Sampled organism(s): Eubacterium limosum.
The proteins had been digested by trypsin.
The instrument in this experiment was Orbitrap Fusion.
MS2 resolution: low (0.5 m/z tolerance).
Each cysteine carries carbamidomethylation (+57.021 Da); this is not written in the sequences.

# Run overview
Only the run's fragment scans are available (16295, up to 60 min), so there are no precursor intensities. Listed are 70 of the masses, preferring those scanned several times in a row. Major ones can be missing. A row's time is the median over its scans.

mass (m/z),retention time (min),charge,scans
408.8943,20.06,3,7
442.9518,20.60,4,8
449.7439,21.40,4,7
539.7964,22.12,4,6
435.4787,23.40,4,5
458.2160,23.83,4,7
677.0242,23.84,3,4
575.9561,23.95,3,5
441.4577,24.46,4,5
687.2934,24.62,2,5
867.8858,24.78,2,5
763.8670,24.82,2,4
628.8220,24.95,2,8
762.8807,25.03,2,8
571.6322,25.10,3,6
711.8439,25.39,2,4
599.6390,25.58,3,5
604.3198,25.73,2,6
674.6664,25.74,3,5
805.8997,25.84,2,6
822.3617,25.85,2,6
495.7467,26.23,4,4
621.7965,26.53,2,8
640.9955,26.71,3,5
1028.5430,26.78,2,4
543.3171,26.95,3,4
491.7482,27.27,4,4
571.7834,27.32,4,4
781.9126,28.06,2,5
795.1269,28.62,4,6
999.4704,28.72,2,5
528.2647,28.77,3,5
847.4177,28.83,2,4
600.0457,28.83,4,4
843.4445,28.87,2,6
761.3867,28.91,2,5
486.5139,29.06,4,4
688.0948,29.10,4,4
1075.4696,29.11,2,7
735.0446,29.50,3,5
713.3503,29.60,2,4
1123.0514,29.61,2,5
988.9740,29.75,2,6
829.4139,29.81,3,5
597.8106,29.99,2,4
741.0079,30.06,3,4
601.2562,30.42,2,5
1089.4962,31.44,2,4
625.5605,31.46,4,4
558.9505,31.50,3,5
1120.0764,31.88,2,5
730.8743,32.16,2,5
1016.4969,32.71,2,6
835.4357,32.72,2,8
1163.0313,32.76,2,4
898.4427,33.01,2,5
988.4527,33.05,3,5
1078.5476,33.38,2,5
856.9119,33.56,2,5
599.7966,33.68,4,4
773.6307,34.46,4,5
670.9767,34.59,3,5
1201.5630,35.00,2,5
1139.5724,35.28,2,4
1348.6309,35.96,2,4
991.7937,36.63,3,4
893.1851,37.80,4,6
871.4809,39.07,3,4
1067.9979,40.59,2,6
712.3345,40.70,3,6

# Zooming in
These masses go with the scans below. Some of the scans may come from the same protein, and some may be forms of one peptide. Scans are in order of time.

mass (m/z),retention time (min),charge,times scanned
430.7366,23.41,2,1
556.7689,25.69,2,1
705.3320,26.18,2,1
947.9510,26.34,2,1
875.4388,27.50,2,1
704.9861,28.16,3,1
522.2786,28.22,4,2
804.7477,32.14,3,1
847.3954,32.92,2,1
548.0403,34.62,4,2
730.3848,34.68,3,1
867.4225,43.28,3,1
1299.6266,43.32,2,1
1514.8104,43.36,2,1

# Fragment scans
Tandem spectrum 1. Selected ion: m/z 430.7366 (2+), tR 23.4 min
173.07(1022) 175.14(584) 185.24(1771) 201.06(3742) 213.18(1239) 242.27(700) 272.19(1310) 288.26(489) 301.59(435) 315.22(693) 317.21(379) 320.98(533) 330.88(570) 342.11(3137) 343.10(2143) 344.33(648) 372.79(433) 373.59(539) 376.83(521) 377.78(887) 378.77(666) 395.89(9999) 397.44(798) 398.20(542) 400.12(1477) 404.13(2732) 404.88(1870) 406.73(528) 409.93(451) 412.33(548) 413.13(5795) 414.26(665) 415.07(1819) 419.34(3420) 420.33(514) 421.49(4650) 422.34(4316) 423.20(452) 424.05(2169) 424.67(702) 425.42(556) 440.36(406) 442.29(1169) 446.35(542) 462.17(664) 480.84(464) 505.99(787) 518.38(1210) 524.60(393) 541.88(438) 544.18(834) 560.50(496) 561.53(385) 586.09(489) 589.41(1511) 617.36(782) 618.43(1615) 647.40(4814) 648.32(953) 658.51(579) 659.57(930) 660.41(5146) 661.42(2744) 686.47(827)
Interpretation: AEAAVMIR
Confidence: 99%
Matched peaks: 660.41 is y6, 421.49 is p-H2O^2, 201.06 is b2, 419.34 is y3, 661.42 is y6 isotope, 589.41 is y5, 272.19 is b3, 518.38 is y4, 442.29 is b5, 173.07 is a2, 686.47 is b7, 315.22 is a4, 175.14 is y1, 420.33 is y3 isotope, 288.26 is y2

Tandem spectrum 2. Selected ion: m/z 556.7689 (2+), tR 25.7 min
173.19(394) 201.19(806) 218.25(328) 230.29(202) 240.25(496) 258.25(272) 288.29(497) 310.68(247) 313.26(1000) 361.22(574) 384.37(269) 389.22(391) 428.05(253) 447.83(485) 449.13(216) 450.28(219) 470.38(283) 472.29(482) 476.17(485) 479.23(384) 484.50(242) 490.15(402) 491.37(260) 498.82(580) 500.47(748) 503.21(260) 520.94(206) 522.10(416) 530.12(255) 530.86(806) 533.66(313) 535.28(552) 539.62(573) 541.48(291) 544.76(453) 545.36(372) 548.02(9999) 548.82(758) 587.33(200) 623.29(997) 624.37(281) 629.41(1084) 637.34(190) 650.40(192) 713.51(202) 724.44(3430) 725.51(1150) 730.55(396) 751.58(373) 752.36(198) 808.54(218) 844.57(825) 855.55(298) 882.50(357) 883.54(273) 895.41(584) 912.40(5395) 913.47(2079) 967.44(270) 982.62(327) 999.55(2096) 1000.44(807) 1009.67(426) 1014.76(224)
Interpretation: ISGMTFEEAK
Confidence: 99%
Matched peaks: 548.02 is p-H2O^2, 912.40 is y8, 724.44 is y6, 999.55 is y9, 913.47 is y8 isotope, 725.51 is y6 isotope, 623.29 is y5, 1000.44 is y9 isotope, 201.19 is b2, 361.22 is a4, 476.17 is y4, 472.29 is b5-H2O, 173.19 is a2, 389.22 is b4, 218.25 is y2, 624.37 is y5 isotope, 258.25 is b3, 637.34 is b6

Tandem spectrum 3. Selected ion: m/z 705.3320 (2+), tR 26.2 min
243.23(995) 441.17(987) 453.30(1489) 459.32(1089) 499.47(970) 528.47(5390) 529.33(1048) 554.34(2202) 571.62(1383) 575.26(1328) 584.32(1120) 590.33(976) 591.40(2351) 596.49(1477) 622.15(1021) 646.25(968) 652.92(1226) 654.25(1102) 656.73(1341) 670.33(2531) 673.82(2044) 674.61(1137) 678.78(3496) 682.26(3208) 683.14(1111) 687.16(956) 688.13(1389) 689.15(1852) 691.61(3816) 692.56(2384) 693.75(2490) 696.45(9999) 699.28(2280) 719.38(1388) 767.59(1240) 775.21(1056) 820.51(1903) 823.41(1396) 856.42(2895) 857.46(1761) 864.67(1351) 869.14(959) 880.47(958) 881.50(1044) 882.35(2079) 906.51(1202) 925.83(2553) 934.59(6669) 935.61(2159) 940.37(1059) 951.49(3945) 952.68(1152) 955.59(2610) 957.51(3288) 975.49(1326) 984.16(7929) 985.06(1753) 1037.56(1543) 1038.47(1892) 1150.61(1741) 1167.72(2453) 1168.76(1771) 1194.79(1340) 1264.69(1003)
Interpretation: IESEMEYPGNIK
Confidence: 99%
Matched peaks: 696.45 is p-H2O^2, 934.59 is y8-NH3, 528.47 is y5, 951.49 is y8, 691.61 is y6, 1167.72 is y10, 935.61 is y8-NH3 isotope, 882.35 is b7, 820.51 is y7, 1168.76 is y10 isotope, 1150.61 is b10, 719.38 is b6, 952.68 is y8 isotope, 459.32 is b4, 529.33 is y5 isotope, 243.23 is b2, 441.17 is b4-H2O, 590.33 is b5

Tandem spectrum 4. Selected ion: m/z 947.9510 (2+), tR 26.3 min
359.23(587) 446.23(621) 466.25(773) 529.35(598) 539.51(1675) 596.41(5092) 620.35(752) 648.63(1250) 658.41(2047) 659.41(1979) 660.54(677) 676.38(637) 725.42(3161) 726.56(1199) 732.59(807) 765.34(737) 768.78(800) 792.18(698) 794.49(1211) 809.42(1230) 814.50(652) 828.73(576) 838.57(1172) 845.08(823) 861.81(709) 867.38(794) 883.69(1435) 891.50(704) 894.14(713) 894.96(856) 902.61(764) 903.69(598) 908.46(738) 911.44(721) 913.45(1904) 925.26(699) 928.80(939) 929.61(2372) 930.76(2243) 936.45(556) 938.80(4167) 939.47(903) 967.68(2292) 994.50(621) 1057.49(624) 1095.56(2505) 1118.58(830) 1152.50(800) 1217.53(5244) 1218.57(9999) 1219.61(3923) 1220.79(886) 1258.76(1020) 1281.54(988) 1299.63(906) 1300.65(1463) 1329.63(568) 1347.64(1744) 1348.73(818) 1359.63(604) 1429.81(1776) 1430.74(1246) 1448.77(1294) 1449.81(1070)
Interpretation: YGSSAGNYQEIEGPPVAR
Confidence: 99%
Matched peaks: 596.41 is y6, 938.80 is p-H2O^2, 725.42 is y7, 1095.56 is y10, 967.68 is y9, 1429.81 is y13, 539.51 is y5, 1430.74 is y13 isotope, 794.49 is y15^2, 726.56 is y7 isotope, 838.57 is y8, 1258.76 is y11, 1281.54 is b12-H2O, 1299.63 is b12, 1152.50 is b11-H2O, 466.25 is b5, 620.35 is b7-NH3, 911.44 is b9-NH3, 1057.49 is b10

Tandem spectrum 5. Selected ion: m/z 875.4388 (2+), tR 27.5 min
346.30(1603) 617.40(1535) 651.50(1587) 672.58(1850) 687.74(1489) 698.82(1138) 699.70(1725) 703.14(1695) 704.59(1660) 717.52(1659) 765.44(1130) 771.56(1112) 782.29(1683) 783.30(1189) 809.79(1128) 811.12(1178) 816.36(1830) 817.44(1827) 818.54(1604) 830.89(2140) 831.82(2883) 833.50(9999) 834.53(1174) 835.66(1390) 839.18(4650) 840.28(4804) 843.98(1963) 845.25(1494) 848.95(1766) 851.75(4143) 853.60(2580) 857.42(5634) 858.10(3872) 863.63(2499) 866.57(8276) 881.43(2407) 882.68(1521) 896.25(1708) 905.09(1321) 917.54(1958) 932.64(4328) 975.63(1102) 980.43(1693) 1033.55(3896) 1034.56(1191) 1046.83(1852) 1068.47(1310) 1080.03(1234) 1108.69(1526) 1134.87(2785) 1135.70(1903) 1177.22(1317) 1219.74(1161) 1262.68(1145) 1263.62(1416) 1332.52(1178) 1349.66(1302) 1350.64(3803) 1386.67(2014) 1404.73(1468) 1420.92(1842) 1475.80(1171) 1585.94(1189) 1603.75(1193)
Interpretation: ESLASQTTVEMNIAQK
Confidence: 99%
Matched peaks: 833.50 is y7, 866.57 is p-H2O^2, 932.64 is y8, 1033.55 is y9, 1134.87 is y10, 1386.67 is b13-H2O, 917.54 is b9, 1135.70 is y10 isotope, 1046.83 is b10, 1420.92 is y13, 704.59 is y6, 717.52 is b7, 346.30 is y3, 1404.73 is b13, 1349.66 is y12, 1603.75 is b15, 1034.56 is y9 isotope, 1585.94 is b15-H2O, 811.12 is y15^2, 834.53 is y7 isotope, 1475.80 is b14, 1262.68 is y11

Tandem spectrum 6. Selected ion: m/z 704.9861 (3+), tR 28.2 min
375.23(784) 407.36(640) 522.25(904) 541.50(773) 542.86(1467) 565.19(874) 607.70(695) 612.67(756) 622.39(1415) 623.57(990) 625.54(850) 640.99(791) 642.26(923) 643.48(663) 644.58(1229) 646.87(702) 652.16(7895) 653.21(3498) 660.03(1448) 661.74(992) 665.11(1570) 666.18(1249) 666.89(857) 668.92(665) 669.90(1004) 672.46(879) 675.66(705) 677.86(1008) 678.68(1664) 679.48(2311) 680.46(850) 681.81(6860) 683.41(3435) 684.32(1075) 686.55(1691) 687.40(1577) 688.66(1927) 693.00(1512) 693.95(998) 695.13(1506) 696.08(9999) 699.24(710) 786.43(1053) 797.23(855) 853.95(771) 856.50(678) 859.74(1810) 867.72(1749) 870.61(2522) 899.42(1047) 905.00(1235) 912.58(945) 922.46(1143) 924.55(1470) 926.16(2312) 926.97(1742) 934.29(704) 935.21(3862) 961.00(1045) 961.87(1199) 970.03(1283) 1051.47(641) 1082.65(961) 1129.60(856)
Interpretation: IMVKPDSVNDDDMMM[Oxidation]LSR
Confidence: 85%
Next best: IMVKPDSVNDDDMM[Oxidation]MLSR (10%)
The fragments leave the site open.
Matched peaks (top candidate): 935.21 is y16^2, 870.61 is b8, 622.39 is y10^2, 970.03 is b17^2, 899.42 is y7, 522.25 is y4, 565.19 is y9^2, 1129.60 is y9, 375.23 is y3, 699.24 is p-H2O^3, 607.70 is b11^2

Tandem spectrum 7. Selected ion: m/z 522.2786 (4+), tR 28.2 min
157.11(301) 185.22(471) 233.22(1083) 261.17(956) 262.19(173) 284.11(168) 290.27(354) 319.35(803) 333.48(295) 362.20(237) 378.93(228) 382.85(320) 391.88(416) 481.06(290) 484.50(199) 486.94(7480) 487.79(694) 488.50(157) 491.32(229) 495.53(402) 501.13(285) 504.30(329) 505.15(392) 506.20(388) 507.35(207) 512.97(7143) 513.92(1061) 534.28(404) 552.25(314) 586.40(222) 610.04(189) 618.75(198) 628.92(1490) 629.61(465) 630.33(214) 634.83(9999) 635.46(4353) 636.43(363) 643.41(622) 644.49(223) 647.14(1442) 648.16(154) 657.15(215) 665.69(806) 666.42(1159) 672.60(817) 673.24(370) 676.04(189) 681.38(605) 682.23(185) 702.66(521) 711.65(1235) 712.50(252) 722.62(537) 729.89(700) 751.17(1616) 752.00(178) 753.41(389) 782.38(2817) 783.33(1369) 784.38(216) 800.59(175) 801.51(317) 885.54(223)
Interpretation: AIDHEVEGNHVEIGVNLLK
Confidence: 99%
Matched peaks: 634.83 is y17^3, 751.17 is b14^2, 628.92 is y17-H2O^3, 647.14 is y12^2, 711.65 is y13^2, 672.60 is y18^3, 665.69 is b12^2 or b6, 643.41 is y6, 722.62 is b13^2, 185.22 is b2, 644.49 is y6 isotope, 586.40 is y5

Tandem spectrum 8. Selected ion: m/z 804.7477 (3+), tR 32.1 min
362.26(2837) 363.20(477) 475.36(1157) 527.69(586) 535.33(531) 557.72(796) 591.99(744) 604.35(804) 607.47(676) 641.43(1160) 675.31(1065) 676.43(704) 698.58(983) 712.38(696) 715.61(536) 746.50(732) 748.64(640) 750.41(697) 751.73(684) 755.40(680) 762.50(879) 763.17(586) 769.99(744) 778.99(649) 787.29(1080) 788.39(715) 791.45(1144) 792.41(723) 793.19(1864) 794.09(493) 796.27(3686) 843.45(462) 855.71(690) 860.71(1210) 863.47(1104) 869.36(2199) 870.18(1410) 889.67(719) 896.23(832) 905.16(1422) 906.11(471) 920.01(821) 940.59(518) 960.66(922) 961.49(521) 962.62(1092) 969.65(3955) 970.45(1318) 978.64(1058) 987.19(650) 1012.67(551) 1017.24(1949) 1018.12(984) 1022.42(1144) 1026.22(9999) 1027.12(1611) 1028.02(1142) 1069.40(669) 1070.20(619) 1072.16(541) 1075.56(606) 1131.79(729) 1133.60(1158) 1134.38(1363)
Interpretation: GVTHSSLEEIEVNQTLAEISQK
Confidence: 99%
Matched peaks: 1026.22 is b19^2, 969.65 is b18^2, 362.26 is y3, 869.36 is b16^2, 905.16 is b17^2, 860.71 is b16-H2O^2, 641.43 is b12^2, 1133.60 is b21^2, 475.36 is y4, 675.31 is y6, 698.58 is b13^2, 960.66 is b18-H2O^2, 762.50 is b14^2, 896.23 is b17-H2O^2, 604.35 is y5, 591.99 is b11^2, 1131.79 is y10, 889.67 is y8, 940.59 is b9, 363.20 is y3 isotope

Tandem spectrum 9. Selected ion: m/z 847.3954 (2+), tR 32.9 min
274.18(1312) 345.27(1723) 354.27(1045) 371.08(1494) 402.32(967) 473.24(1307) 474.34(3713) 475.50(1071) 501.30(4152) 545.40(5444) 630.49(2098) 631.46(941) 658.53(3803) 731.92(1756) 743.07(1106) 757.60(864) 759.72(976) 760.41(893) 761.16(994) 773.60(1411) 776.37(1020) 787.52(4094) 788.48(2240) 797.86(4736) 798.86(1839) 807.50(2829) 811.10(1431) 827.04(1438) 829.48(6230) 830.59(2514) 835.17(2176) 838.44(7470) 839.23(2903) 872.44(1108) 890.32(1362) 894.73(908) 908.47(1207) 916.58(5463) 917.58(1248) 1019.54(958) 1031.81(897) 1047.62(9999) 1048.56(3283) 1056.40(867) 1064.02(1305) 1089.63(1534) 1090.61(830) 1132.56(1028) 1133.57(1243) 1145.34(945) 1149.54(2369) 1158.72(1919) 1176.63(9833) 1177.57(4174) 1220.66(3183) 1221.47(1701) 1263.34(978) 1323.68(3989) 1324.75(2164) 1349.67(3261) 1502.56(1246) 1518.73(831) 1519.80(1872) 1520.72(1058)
Interpretation: AGAGNFEMEELAEAVR
Confidence: 99%
Matched peaks: 1047.62 is y9, 1176.63 is y10, 838.44 is p-H2O^2, 916.58 is y8, 545.40 is y5, 1177.57 is y10 isotope, 501.30 is b6-NH3, 787.52 is y7, 1323.68 is y11, 658.53 is y6, 474.34 is y4, 1048.56 is y9 isotope, 1349.67 is b13, 1220.66 is b12, 1149.54 is b11, 788.48 is y7 isotope, 1324.75 is y11 isotope, 630.49 is b7-NH3, 1519.80 is b15, 345.27 is y3, 1221.47 is b12 isotope, 274.18 is y2, 917.58 is y8 isotope, 475.50 is y4 isotope, 1520.72 is b15 isotope, 354.27 is b5-NH3, 1132.56 is b11-NH3, 1019.54 is b10-NH3, 631.46 is b7-NH3 isotope, 760.41 is b8-H2O

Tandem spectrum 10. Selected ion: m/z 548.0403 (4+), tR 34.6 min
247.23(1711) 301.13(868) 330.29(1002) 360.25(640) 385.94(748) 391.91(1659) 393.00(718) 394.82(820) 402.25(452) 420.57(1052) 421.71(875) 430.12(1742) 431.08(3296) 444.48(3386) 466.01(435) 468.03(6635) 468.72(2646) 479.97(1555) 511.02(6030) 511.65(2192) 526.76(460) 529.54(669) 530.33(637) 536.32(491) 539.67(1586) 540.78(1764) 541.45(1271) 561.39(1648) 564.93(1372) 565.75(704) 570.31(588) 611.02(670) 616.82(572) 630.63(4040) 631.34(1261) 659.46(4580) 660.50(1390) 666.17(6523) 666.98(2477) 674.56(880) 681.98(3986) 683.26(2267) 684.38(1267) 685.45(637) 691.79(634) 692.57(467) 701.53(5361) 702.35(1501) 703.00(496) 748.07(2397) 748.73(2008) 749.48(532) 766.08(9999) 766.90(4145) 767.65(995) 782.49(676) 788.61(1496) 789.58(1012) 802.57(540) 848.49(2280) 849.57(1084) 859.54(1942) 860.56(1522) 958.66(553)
Interpretation: HSIEVAHLAGLMAAELDANVK
Confidence: 99%
Matched peaks: 766.08 is b15^2, 468.03 is b14^3, 666.17 is b13^2, 511.02 is b15^3, 701.53 is b14^2, 659.46 is y6, 630.63 is b12^2, 681.98 is b20^3, 444.48 is b8^2 or b13^3, 431.08 is y4, 859.54 is y8, 479.97 is b9^2, 788.61 is y7, 660.50 is y6 isotope, 564.93 is b11^2, 330.29 is y6^2, 394.82 is y7^2, 360.25 is y3, 958.66 is b9, 466.01 is y9^2

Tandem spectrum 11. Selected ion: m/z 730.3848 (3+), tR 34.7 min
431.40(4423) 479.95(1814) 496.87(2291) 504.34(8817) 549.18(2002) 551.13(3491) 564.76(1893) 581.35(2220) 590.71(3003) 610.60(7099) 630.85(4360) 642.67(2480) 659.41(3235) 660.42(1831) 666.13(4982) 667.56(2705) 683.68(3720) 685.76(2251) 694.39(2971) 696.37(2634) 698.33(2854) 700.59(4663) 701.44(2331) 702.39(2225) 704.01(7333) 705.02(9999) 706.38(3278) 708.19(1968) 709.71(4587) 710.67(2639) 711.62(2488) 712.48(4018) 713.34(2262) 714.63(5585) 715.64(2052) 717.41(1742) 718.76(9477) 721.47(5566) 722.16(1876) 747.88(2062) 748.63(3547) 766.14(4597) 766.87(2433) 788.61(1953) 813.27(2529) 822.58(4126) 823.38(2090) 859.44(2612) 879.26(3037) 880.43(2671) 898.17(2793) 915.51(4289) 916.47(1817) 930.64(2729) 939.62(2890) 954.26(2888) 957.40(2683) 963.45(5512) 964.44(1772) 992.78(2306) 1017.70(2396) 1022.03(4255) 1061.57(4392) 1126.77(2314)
The same neutral mass as scan 10, at another charge and at about the same time. Shared peaks include that scan's b9^2, b11^2, b13^2, b15^2, y4, y6, y7 and y8.
Interpretation: HSIEVAHLAGLMAAELDANVK
Confidence: 99%
Matched peaks: 666.13 is b13^2, 766.14 is b15^2, 431.40 is y4, 1061.57 is y10, 915.51 is b18^2, 1022.03 is b20^2, 822.58 is b16^2, 659.41 is y6, 930.64 is y9, 859.44 is y8, 788.61 is y7, 564.76 is b11^2, 660.42 is y6 isotope, 479.95 is b9^2

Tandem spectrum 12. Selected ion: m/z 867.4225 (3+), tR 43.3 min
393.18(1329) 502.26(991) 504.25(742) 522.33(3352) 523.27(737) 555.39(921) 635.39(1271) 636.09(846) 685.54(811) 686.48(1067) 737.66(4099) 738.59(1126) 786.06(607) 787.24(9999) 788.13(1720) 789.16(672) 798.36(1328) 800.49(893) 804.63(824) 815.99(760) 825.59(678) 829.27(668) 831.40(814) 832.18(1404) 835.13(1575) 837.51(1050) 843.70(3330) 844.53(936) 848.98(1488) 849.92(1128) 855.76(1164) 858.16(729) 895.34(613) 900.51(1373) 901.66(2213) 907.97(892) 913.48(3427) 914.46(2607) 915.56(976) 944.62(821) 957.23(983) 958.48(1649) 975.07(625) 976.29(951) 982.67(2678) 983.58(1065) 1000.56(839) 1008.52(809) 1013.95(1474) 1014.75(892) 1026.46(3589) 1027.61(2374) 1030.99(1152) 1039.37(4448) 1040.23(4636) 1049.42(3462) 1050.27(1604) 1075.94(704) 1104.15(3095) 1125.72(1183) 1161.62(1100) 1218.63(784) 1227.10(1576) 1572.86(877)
Interpretation: DGDTIALNSGSTVELVLDYLEDMK selected as M+2
Confidence: 80%
Next best: DGDTIALN[Deamidated]SGSTVELVLDYLEDMK selected as M+1 (20%)
The extra dalton could be deamidation or an isotope peak.
Matched peaks (top candidate): 787.24 is b16^2, 1040.23 is y19-H2O^2, 1039.37 is b20^2, 737.66 is b15^2, 1026.46 is y8, 1049.42 is y19^2, 913.48 is y7, 522.33 is y4, 843.70 is b17^2, 982.67 is b19^2, 1027.61 is y8 isotope, 1013.95 is y18^2, 393.18 is y3, 798.36 is y6, 635.39 is y5, 502.26 is b5, 957.23 is y17^2, 800.49 is b8, 1572.86 is b16, 1008.52 is y8-H2O, 504.25 is y4-H2O, 523.27 is y4 isotope, 895.34 is y7-H2O

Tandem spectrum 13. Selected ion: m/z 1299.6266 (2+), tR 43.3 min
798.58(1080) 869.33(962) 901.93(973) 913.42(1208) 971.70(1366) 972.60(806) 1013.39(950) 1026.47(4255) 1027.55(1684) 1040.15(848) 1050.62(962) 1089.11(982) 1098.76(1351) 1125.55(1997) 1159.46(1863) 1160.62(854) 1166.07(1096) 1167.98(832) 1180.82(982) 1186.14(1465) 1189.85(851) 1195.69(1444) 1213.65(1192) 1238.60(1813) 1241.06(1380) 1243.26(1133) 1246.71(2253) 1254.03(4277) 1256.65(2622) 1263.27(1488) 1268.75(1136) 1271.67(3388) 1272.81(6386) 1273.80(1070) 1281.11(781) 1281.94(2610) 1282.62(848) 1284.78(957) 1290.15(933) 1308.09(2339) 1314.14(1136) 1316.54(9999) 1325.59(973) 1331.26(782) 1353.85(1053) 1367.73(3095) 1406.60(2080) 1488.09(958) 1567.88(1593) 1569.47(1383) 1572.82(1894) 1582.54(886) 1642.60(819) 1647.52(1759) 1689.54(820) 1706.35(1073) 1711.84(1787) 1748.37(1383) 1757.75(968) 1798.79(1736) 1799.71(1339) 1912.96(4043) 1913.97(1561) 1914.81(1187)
Interpretation: DGDTIALNSGSTVELVLDYLEDMK
Confidence: 99%
Matched peaks: 1026.47 is y8, 1912.96 is y17, 1367.73 is y11, 1125.55 is y9, 1572.82 is b16, 1238.60 is y10, 1711.84 is y15, 1798.79 is y16, 1027.55 is y8 isotope, 1567.88 is y13, 1913.97 is y17 isotope, 1799.71 is y16 isotope, 913.42 is y7, 1213.65 is y22^2 or b13-H2O, 869.33 is b9-H2O, 1013.39 is b11-H2O or y18^2

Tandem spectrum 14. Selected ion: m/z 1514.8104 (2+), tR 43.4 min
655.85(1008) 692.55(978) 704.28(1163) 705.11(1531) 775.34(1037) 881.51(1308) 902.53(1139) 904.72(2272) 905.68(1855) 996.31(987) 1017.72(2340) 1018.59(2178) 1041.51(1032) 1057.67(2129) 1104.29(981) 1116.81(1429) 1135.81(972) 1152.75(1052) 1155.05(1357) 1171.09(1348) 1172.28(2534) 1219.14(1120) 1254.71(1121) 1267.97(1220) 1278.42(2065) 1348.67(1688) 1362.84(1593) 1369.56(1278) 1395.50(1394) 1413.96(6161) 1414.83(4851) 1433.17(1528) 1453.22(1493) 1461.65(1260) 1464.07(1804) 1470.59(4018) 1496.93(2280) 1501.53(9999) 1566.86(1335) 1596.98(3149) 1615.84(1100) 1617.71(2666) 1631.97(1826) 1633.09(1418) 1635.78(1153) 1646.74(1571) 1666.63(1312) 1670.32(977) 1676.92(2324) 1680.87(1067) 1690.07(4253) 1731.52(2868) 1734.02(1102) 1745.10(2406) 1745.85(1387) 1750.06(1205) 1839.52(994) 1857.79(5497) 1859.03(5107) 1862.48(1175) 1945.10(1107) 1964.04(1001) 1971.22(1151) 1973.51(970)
Interpretation: TLETLTGIDLIIDDTPEAVILSGFDPIR selected as M+1
Confidence: 70%
Matched peaks: 1413.96 is y13, 1857.79 is y17, 1414.83 is y13 isotope, 1596.98 is b15-H2O, 1745.10 is y16, 1017.72 is y9, 904.72 is y8, 1057.67 is b10, 1464.07 is y27^2, 1116.81 is y10, 704.28 is y6, 1971.22 is y18, 1152.75 is b11-H2O

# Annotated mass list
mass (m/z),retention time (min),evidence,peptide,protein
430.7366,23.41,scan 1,AEAAVMIR,rny
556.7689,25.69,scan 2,ISGMTFEEAK,rny
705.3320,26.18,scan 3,IESEMEYPGNIK,rny
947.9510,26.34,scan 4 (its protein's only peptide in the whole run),YGSSAGNYQEIEGPPVAR,HD domain-containing protein (A0ABT5UQJ1) (rests on one peptide)
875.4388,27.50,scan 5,ESLASQTTVEMNIAQK,DeoR family transcriptional regulator (A0AAC9QVZ6)
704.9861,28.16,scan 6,IMVKPDSVNDDDMMM[Oxidation]LSR (site uncertain),rny
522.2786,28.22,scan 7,AIDHEVEGNHVEIGVNLLK,rny
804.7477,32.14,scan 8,GVTHSSLEEIEVNQTLAEISQK,DeoR family transcriptional regulator (A0AAC9QVZ6)
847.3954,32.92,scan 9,AGAGNFEMEELAEAVR,Peptidase U32 (A0AAC9W2W2)
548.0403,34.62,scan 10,HSIEVAHLAGLMAAELDANVK,rny
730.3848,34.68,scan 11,HSIEVAHLAGLMAAELDANVK,rny
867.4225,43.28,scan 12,DGDTIALNSGSTVELVLDYLEDMK selected as M+2 (uncertain),DeoR family transcriptional regulator (A0AAC9QVZ6)
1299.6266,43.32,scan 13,DGDTIALNSGSTVELVLDYLEDMK,DeoR family transcriptional regulator (A0AAC9QVZ6)
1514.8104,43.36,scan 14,TLETLTGIDLIIDDTPEAVILSGFDPIR selected as M+1 (uncertain),"rny, if the peptide is right"

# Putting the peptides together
- Scans 1, 2, 3, 6, 7, 10 and 11: 6 peptides of Ribonuclease Y (rny, A0ABT5UV70). These scans cover residues 141-150, 163-170, 333-353, 367-385, 466-483 and 489-500 of its 514 residues. Scan 14 may belong here too.
- Scans 5, 8, 12 and 13: 3 peptides of DeoR family transcriptional regulator (B2M23_15110, A0AAC9QVZ6). These scans cover residues 60-75, 96-119 and 185-206 of its 255 residues.